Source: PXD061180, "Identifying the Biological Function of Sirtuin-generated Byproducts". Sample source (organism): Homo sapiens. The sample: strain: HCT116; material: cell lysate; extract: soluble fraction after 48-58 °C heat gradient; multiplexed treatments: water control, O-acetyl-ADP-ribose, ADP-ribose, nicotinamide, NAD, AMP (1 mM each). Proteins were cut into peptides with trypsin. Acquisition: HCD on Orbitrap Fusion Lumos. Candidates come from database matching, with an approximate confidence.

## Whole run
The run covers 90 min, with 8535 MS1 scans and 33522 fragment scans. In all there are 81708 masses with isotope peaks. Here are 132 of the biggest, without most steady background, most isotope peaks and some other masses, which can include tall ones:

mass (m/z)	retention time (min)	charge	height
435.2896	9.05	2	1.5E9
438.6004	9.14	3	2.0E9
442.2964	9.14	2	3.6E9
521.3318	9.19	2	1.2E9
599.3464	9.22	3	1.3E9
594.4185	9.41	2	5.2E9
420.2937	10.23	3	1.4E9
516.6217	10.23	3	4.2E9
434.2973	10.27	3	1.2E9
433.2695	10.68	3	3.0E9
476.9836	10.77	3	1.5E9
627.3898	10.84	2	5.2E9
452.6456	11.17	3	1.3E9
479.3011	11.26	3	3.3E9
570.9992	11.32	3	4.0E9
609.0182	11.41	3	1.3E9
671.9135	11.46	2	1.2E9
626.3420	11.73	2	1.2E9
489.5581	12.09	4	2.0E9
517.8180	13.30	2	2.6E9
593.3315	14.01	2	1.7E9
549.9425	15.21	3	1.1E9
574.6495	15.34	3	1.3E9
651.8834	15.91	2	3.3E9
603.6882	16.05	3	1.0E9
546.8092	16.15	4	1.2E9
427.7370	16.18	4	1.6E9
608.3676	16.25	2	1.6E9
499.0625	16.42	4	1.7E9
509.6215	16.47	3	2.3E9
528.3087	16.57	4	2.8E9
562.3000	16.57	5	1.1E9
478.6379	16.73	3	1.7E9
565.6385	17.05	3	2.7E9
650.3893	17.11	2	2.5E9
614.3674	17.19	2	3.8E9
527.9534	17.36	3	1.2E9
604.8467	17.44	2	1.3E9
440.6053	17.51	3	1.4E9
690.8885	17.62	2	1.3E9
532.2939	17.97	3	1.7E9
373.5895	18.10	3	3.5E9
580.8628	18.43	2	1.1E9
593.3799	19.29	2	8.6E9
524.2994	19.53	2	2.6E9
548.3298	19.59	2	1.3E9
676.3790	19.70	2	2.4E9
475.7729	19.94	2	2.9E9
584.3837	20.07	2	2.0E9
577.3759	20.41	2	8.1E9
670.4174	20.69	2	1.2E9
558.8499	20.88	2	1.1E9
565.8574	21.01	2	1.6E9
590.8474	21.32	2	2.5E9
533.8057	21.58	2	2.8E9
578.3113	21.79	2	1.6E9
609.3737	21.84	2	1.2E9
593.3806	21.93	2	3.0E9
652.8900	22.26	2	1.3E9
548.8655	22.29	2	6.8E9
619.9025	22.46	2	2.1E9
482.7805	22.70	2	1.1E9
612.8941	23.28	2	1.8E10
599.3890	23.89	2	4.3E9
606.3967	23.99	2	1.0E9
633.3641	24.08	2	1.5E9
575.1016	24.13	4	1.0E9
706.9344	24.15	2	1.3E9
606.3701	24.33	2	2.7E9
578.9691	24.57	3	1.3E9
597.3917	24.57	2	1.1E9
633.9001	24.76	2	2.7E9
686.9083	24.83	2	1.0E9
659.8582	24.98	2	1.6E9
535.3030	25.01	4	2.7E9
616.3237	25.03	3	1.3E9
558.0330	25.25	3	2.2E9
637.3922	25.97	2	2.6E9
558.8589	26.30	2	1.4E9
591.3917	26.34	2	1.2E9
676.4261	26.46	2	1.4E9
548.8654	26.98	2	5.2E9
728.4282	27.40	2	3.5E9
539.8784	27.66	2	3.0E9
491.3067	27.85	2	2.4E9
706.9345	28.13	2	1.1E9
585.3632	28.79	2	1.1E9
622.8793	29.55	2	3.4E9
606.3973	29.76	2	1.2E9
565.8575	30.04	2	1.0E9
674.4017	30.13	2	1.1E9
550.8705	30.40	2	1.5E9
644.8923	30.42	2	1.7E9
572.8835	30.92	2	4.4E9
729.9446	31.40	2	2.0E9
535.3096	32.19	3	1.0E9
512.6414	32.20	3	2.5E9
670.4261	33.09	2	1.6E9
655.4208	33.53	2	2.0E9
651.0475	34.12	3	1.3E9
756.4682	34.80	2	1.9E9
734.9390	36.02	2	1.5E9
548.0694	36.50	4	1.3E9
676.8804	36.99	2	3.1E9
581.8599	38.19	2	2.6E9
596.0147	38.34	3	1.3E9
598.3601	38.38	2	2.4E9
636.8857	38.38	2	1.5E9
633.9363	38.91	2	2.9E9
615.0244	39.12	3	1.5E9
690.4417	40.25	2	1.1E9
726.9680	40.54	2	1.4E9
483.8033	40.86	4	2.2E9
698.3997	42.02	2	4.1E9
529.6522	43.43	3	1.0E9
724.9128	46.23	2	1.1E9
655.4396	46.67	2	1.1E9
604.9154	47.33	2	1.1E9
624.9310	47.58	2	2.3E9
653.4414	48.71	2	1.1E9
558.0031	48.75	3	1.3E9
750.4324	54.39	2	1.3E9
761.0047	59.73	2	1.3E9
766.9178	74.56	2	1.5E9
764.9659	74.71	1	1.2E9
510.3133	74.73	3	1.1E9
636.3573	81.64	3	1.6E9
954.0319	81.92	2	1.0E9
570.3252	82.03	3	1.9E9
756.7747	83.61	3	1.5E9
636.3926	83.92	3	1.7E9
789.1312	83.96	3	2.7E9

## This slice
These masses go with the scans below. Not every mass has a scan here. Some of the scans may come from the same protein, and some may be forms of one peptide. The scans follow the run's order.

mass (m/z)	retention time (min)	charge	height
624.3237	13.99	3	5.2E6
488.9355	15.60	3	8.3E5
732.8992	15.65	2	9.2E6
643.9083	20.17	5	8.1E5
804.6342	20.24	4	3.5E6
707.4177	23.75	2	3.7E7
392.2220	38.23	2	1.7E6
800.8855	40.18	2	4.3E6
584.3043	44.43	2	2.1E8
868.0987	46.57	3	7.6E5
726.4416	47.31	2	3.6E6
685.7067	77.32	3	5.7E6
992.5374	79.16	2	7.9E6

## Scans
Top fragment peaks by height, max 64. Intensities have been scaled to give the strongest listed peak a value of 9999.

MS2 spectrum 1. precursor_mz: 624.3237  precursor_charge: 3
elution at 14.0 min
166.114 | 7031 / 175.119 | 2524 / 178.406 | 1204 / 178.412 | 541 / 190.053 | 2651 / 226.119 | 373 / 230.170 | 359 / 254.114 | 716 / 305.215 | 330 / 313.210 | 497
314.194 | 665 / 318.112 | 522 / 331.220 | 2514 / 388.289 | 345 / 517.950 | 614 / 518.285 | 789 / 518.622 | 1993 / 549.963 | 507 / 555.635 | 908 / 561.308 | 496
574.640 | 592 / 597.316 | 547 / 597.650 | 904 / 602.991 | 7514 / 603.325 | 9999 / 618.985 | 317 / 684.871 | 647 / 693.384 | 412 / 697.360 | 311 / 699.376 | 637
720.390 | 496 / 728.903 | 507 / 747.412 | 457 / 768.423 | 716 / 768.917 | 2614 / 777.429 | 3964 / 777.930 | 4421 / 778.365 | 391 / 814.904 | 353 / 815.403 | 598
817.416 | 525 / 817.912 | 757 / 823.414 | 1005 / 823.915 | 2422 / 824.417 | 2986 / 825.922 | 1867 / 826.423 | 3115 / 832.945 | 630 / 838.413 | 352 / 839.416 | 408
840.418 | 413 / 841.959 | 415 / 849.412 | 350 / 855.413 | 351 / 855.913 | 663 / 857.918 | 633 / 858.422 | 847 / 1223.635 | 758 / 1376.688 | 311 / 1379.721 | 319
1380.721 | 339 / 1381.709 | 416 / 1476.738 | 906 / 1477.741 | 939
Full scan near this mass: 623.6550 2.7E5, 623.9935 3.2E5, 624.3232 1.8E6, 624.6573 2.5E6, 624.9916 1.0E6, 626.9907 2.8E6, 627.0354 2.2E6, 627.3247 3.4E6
Putative peptide: [+42.0106]-M[+15.9949]QPASAK[+304.2071]WYDRR
Chance of being right: 0.99
Other possibilities: -
Fragment ions:
603.33,p-CH4SO+++ 13C
602.99,p-CH4SO+++
166.11,y2++
777.93,y10++ 13C
777.43,y10++
190.05,b1
768.92,y10-NH3++
175.12,y1
331.22,y2
518.62,y10+++
1477.74,b10-CH4SO 13C
1476.74,b10-CH4SO
254.11,b2-CH4SO
768.42,y10-H2O++
314.19,y2-NH3
684.87,y8-NH3++
832.95,y11-NH3++
318.11,b2
728.90,y9++
313.21,y2-H2O
561.31,y11+++
720.39,y9-NH3++
840.42,b11-NH3++
693.38,y8++
778.37,y5-NH3
305.22,tag ion

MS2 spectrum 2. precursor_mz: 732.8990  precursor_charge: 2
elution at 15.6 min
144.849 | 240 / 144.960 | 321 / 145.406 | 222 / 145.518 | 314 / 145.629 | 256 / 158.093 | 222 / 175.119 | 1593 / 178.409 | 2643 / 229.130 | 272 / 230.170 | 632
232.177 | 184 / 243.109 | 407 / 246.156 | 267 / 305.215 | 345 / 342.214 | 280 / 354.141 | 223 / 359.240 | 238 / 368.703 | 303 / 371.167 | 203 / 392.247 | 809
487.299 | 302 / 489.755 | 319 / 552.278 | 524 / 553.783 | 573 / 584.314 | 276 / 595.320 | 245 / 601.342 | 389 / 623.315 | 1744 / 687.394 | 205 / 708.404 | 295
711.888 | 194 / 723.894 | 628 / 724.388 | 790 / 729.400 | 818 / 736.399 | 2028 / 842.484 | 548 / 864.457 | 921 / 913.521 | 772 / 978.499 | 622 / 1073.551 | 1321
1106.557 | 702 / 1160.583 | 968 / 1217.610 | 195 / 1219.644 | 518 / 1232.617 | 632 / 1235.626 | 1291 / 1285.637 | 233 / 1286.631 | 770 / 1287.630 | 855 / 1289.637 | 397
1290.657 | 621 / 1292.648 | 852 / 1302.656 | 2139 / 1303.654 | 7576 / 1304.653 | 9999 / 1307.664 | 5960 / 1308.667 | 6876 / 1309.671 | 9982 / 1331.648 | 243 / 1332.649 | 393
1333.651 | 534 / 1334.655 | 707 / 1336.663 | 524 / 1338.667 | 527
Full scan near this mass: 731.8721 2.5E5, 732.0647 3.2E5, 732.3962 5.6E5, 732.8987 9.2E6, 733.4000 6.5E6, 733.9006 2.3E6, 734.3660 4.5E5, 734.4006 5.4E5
Putative peptide: [+304.2071]-SC[+57.0215]AIQNQLAR
Chance of being right: 0.99
Other possibilities: -
Fragment ions:
736.40,b4
623.32,b3
175.12,y1
1073.55,y9
864.46,b5
729.40,y6
392.25,b1
724.39,p-NH3++
913.52,y8
1106.56,b7
723.89,p-H2O++
978.50,b6
842.48,y7
552.28,b2
1219.64,b8
601.34,y5
305.22,tag ion
487.30,y4
708.40,a4
342.21,y3-NH3
584.31,y5-NH3
229.13,y2-NH3
246.16,y2
595.32,a3
359.24,y3
158.09,y1-NH3
371.17,QNQ internal

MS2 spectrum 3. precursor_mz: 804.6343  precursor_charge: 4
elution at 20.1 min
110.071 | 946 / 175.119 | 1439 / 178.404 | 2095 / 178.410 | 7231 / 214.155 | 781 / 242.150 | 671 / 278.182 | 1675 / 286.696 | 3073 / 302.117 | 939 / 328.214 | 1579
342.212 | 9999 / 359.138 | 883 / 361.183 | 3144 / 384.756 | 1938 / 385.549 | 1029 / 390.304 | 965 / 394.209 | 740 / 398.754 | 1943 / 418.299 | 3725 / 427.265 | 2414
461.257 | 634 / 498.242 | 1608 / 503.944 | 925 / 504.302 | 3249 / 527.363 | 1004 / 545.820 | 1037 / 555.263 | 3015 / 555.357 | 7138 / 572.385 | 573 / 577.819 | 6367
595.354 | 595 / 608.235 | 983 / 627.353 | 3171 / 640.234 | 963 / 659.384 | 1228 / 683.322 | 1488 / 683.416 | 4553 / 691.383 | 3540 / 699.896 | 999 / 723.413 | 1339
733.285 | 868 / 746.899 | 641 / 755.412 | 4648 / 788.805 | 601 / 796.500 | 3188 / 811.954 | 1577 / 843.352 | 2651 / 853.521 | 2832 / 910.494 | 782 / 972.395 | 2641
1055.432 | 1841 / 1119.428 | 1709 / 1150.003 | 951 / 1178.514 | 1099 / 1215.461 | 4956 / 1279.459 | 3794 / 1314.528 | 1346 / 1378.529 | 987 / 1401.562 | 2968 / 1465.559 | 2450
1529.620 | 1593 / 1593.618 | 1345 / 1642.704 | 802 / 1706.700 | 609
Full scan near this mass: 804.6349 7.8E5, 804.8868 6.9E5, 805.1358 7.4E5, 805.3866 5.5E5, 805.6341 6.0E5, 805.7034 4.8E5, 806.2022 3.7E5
Putative peptide: [+304.2071]-IHQIGPGM[+15.9949]VQQIQSVC[+57.0215]M[+15.9949]EC[+57.0215]QGHGER
Chance of being right: 0.99
Other possibilities: -
Fragment ions:
342.21,b3++
555.36,b2
577.82,b8++
1215.46,y10-CH4SO
755.41,b11++
683.42,b3
1279.46,y10
418.30,b1
691.38,b10++
504.30,b7++
796.50,b4
627.35,b9++
361.18,y3
555.26,y5
1401.56,y12-CH4SO
853.52,b5
843.35,y7
972.40,y8
1465.56,y12
427.27,b5++
398.75,b4++
1055.43,y9-CH4SO
1119.43,y9
278.18,b2++
498.24,y4
1529.62,y13-CH4SO
811.95,b12++
683.32,y6
175.12,y1
1314.53,y11-CH4SO
1593.62,y13
527.36,a2
1378.53,y11
608.24,y10-CH4SO++
390.30,a1
640.23,y10++
110.07,H immonium
302.12,PGM[+15.9949] internal
359.14,GPGM[+15.9949] internal
733.29,y12++
1642.70,y14-CH4SO
910.49,b14-H2O++
214.16,QI-CO internal
242.15,QI internal
746.90,b11-NH3++
1706.70,y14
788.81,y13-NH3++

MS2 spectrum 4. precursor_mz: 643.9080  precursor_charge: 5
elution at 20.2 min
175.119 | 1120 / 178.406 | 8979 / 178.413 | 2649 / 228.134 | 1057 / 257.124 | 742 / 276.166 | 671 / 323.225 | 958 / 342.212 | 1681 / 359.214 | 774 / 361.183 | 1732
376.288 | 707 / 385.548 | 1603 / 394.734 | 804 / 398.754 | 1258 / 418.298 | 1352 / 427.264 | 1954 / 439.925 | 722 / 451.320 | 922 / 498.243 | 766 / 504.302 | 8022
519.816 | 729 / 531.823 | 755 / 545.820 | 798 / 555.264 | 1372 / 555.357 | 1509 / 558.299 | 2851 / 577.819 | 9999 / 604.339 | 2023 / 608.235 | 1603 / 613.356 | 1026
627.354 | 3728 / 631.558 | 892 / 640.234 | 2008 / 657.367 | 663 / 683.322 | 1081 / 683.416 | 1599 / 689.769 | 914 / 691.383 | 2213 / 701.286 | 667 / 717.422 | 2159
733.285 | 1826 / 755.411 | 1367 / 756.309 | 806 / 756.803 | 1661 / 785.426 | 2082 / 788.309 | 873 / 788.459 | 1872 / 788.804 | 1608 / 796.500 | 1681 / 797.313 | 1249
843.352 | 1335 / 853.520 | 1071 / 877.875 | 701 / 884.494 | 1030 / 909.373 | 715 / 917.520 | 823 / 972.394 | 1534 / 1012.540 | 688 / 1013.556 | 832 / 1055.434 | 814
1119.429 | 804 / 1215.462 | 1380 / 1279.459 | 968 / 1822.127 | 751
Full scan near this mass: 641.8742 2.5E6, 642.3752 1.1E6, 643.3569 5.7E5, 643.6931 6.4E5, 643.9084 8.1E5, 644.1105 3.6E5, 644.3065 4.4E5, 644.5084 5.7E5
Same neutral mass as scan 3, at another charge and at about the same time. Shared peaks include that scan's y5, y6, y7, y8, y9, y10, y10++ and y12++.
Putative peptide: [+304.2071]-IHQIGPGM[+15.9949]VQQIQSVC[+57.0215]M[+15.9949]EC[+57.0215]QGHGER
Chance of being right: 0.99
Other possibilities: -
Fragment ions:
577.82,b8++
504.30,b7++
627.35,b9++
691.38,b10++
640.23,y10++
427.26,b5++
733.29,y12++
361.18,y3
342.21,b3++
796.50,b4
788.80,y13-NH3++
608.24,y10-CH4SO++
683.42,b3
972.39,y8
555.36,b2
1215.46,y10-CH4SO
555.26,y5
755.41,b11++
418.30,b1
843.35,y7
398.75,b4++
797.31,y13++
175.12,y1
683.32,y6
853.52,b5
228.13,VQ internal
1279.46,y10
689.77,y11++
788.31,y13-H2O++
1055.43,y9-CH4SO
1119.43,y9
498.24,y4
257.12,QQ internal
909.37,y15-NH3++
701.29,y12-CH4SO++

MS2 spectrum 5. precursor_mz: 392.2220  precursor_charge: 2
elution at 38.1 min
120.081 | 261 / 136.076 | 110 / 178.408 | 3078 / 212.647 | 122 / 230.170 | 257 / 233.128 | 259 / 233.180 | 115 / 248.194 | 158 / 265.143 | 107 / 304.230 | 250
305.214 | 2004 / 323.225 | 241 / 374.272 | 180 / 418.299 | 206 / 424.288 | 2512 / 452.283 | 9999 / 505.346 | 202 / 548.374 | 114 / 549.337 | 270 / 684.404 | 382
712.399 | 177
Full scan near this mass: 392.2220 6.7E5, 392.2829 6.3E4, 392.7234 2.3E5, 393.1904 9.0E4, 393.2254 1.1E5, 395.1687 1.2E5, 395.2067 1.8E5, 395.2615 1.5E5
Putative peptide: no reliable match

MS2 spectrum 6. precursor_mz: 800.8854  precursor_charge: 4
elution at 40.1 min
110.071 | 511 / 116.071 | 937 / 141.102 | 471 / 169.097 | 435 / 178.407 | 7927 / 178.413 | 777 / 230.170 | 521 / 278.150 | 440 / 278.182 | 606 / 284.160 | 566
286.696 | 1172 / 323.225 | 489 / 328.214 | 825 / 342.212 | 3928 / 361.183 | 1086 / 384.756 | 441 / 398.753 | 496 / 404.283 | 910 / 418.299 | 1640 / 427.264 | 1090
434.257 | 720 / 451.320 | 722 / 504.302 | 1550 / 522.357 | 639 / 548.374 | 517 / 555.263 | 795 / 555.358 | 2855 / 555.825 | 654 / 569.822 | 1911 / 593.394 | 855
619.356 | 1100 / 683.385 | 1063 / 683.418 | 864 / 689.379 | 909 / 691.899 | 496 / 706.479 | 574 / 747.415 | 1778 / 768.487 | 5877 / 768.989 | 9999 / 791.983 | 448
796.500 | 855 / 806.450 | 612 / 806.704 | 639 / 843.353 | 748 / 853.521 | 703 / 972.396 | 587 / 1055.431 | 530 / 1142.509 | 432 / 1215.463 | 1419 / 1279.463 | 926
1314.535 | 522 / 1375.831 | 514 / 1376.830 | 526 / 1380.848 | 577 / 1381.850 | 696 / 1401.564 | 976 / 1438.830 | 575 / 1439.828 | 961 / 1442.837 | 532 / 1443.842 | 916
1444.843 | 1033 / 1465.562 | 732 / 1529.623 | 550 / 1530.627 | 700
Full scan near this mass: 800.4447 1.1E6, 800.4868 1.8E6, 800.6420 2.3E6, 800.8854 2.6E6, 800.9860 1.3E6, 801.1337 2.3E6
Putative peptide: [+304.2071]-IHQIGPGMVQQIQSVC[+57.0215]M[+15.9949]EC[+57.0215]QGHGER as its M+1 isotope
Chance of being right: 0.99
Other possibilities: -
Fragment ions:
342.21,b3++
555.36,b2
569.82,b8++
747.42,b11++
418.30,b1
504.30,b7++
1215.46,y10-CH4SO
619.36,b9++
427.26,b5++
361.18,y3
683.39,b10++
1401.56,y12-CH4SO
1279.46,y10
683.42,b3
796.50,b4
555.26,y5
843.35,y7
1465.56,y12
853.52,b5
1530.63,y13-CH4SO 13C
278.18,b2++
972.40,y8
1529.62,y13-CH4SO
1055.43,y9-CH4SO
1314.54,y11-CH4SO
110.07,H immonium
398.75,b4++

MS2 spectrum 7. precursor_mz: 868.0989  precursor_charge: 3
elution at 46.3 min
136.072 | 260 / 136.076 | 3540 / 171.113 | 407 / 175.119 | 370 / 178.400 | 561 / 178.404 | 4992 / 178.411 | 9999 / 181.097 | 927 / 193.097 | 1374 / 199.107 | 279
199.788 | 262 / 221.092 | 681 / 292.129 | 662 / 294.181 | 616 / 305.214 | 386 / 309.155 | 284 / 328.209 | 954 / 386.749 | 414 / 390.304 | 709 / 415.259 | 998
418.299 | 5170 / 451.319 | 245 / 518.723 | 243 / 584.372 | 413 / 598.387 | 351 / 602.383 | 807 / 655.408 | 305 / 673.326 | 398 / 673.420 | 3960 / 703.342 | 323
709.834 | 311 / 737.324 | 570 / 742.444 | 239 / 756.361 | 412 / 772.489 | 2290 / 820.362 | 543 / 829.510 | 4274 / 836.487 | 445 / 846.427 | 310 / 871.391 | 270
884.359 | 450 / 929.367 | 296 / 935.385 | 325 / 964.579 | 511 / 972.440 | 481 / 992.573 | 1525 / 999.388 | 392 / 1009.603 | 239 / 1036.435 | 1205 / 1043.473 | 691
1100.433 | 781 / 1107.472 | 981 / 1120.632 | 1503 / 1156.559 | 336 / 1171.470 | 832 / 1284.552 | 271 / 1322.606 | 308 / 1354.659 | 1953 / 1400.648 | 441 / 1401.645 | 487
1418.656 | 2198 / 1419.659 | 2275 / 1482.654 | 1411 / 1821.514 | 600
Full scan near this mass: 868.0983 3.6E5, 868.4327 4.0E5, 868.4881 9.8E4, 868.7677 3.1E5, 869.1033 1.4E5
Putative peptide: [+304.2071]-IPSAVGYQPTLATDM[+15.9949]GTM[+15.9949]QER
Chance of being right: 0.99
Other possibilities: -
Fragment ions:
418.30,b1
829.51,b6
673.42,b4
136.08,Y immonium
772.49,b5
1419.66,y13-CH4SO 13C
1418.66,y13-CH4SO
992.57,b7
1120.63,b8
1482.65,y13
193.10,GY-CO internal
1036.44,y9-CH4SO
1107.47,y10-CH4SO
181.10,PT-H2O internal
1171.47,y10
602.38,b3
1100.43,y9
390.30,a1
221.09,GY internal
292.13,YQ internal
737.32,y6
820.36,y7-CH4SO
964.58,a7
884.36,y7
584.37,b3-H2O
171.11,AV internal
673.33,y6-CH4SO
999.39,y8
305.21,tag ion
175.12,y1
935.39,y8-CH4SO
655.41,b4-H2O
199.11,PT internal
1284.55,y11

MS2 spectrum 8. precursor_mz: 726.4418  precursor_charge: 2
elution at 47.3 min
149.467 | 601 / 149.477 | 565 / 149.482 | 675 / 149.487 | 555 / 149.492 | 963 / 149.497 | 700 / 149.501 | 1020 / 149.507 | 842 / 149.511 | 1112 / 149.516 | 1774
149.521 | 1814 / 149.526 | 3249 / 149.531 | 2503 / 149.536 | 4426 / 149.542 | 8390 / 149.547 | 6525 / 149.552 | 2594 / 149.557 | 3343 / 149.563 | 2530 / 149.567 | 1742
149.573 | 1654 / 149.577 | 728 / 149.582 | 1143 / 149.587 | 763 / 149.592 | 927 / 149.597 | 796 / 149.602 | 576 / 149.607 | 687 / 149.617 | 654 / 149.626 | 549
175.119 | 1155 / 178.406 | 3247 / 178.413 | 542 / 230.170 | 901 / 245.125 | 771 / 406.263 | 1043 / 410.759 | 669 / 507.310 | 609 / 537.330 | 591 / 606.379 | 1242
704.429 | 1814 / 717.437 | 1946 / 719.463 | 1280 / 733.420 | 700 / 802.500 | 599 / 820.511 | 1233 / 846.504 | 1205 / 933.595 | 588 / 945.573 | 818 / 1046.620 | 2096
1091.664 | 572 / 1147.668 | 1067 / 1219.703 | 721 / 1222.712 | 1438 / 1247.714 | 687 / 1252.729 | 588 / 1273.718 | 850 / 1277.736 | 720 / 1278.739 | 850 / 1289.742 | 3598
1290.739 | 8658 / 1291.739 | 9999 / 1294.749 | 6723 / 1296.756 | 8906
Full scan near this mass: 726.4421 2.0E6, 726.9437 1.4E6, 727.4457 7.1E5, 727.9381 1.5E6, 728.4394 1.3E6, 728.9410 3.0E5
Putative peptide: [+304.2071]-TTVLTLTGVSR
Chance of being right: 0.90
Other possibilities: -
Fragment ions:
1046.62,y10
717.44,p-H2O++
719.46,b4
606.38,b3
820.51,b5
846.50,y8
175.12,y1
406.26,b1
945.57,y9
245.13,y2-NH3
733.42,y7
507.31,b2
802.50,b5-H2O
933.60,b6
1091.66,b8

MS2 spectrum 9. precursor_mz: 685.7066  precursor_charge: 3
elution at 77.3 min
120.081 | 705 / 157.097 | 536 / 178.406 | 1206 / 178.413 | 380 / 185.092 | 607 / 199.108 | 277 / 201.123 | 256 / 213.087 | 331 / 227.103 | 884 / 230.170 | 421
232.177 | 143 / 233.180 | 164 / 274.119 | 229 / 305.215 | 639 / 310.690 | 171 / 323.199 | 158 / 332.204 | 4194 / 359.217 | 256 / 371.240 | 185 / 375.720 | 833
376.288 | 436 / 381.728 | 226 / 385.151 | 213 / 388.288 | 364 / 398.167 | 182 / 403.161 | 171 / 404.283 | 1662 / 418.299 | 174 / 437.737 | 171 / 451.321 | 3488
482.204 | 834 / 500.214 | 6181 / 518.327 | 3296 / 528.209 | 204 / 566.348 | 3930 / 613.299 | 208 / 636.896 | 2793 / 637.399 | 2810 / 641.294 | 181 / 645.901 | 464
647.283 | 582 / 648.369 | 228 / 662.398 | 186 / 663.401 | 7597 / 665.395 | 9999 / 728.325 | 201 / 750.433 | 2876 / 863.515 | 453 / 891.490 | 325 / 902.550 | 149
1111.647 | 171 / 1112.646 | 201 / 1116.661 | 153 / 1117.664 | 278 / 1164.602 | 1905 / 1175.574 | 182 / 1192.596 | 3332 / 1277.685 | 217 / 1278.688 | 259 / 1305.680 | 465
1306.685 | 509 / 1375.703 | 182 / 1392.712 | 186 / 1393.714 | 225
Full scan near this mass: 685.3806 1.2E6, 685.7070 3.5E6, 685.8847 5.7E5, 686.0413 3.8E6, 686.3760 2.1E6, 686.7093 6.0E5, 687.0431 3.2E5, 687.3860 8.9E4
Putative peptide: [+304.2071]-VNFPEN[-17.0265]GFLSPDK[+304.2071]
Chance of being right: 0.70
Other possibilities: -
Fragment ions:
665.40,b3
663.40,y3
332.20,y3++
566.35,y2
451.32,y1
1192.60,b8
518.33,b2
750.43,y4
637.40,a3
1164.60,a8
404.28,b1
227.10,PE internal
375.72,y4++
120.08,F immonium
305.22,tag ion
185.09,SP internal
157.10,SP-CO internal
1306.69,b9 13C
1305.68,b9
863.52,y5
376.29,a1
213.09,PD internal
891.49,b5
199.11,PE-CO internal
1278.69,a9 13C
201.12,LS internal
648.37,b3-NH3
1393.71,b10 13C
1277.69,a9
528.21,PEN[-17.0265]GF internal
1392.71,b10
1175.57,b8-NH3
641.29,PEN[-17.0265]GFL internal
323.20,y3-H2O++

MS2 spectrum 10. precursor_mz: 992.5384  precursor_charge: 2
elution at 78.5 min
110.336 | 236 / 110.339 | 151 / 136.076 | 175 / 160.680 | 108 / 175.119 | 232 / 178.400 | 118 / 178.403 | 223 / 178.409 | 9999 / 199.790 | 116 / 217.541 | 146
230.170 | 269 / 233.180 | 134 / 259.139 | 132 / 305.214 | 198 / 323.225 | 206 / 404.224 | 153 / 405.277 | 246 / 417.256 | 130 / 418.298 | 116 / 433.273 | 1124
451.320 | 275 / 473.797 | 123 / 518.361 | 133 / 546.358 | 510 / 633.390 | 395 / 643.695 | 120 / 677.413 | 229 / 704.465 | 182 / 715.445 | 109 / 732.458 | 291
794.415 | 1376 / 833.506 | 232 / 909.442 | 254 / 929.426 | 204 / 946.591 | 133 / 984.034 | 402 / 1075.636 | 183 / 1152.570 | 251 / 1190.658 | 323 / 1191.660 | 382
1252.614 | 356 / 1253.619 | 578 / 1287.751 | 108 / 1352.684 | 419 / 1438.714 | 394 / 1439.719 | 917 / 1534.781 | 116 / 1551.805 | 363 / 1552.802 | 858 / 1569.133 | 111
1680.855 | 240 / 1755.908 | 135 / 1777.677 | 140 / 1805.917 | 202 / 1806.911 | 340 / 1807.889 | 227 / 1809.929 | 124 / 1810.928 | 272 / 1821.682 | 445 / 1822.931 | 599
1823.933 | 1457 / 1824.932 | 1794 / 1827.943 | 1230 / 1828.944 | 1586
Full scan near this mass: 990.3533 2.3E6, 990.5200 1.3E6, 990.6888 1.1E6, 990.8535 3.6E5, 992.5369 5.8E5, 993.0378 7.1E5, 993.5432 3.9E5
Putative peptide: [+304.2071]-QLSVTLEDLYNGATR
Chance of being right: 0.99
Other possibilities: -
Fragment ions:
794.42,y7
433.27,b1
546.36,b2
633.39,b3
1438.71,y13
1191.66,b8 13C
1551.81,y14
1252.61,y11
1190.66,b8
732.46,b4
909.44,y8
405.28,a1
175.12,y1
833.51,b5
305.21,tag ion
1075.64,b7
704.47,a4
136.08,Y immonium
404.22,y4
518.36,a2
946.59,b6
259.14,y2-NH3
1534.78,y14-NH3

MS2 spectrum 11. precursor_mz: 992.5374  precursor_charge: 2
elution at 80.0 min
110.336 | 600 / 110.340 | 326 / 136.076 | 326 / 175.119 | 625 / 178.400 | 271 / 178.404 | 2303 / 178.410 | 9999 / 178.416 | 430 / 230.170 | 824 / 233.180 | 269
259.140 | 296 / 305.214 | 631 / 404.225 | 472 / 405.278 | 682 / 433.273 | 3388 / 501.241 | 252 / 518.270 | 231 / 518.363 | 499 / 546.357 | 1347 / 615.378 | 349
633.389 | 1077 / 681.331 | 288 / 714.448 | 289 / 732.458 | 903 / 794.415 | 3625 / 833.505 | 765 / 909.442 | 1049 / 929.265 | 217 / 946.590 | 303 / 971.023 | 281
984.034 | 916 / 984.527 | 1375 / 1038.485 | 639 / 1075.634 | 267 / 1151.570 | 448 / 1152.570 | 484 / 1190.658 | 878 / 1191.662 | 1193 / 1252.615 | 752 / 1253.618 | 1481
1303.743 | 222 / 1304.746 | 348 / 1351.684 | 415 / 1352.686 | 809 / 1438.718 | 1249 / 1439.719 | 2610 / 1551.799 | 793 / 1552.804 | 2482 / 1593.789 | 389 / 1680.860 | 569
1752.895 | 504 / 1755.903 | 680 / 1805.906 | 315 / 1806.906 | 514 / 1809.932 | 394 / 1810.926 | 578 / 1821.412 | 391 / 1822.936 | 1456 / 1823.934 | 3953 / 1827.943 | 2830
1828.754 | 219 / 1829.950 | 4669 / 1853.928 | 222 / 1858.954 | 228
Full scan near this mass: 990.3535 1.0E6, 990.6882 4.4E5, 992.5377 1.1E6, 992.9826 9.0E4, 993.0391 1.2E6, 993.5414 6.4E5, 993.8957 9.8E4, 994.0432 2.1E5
The same precursor as scan 10, but 2 min later. The peaks in common include that scan's b8, y1, y4, y7, y8, y11, y13 and y14.
Putative peptide: [+304.2071]-QLSVTLEDLYNGATR
Chance of being right: 0.99
Other possibilities: -
Fragment ions:
794.42,y7
433.27,b1
546.36,b2
1438.72,y13
1191.66,b8 13C
633.39,b3
909.44,y8
732.46,b4
1190.66,b8
1551.80,y14
833.51,b5
1252.62,y11
405.28,a1
1038.49,y9
305.21,tag ion
175.12,y1
518.36,a2
1152.57,y10 13C
404.23,y4
1151.57,y10
1351.68,y12
615.38,b3-H2O
1304.75,b9 13C
136.08,Y immonium
946.59,b6
259.14,y2-NH3
714.45,b4-H2O
681.33,y6
1075.63,b7
501.24,y5-NH3
518.27,y5
1303.74,b9

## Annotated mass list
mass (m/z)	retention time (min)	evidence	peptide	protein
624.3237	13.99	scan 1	[+42.0106]-M[+15.9949]QPASAK[+304.2071]WYDRR	PTGES3
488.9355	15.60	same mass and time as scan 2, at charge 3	[+304.2071]-SC[+57.0215]AIQNQLAR	BARGIN (or a close relative)
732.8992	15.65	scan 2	[+304.2071]-SC[+57.0215]AIQNQLAR	BARGIN (or a close relative)
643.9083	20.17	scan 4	[+304.2071]-IHQIGPGM[+15.9949]VQQIQSVC[+57.0215]M[+15.9949]EC[+57.0215]QGHGER	DNAJA1
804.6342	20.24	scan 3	[+304.2071]-IHQIGPGM[+15.9949]VQQIQSVC[+57.0215]M[+15.9949]EC[+57.0215]QGHGER	DNAJA1
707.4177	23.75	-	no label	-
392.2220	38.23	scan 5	no label	-
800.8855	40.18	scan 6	[+304.2071]-IHQIGPGMVQQIQSVC[+57.0215]M[+15.9949]EC[+57.0215]QGHGER as its M+1 isotope	DNAJA1
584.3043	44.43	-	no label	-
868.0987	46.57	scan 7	[+304.2071]-IPSAVGYQPTLATDM[+15.9949]GTM[+15.9949]QER	ATP5F1B
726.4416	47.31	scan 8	[+304.2071]-TTVLTLTGVSR	BARGIN (or a close relative)
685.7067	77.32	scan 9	[+304.2071]-VNFPEN[-17.0265]GFLSPDK[+304.2071] (uncertain)	DNAJA1, if the peptide is right
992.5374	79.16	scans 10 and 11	[+304.2071]-QLSVTLEDLYNGATR	DNAJA1

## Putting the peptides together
- Scans 2 and 8: 2 peptides of Bargin (BARGIN, Q6ZT62). These scans cover residues 109-118 and 634-644 of its 677 residues. Each could also come from a close relative.
- Scans 3, 4, 6, 10 and 11: 2 peptides of DnaJ homolog subfamily A member 1 (DNAJA1, P31689). These scans cover residues 110-124 and 162-186 of its 397 residues. Scan 9 may belong here too.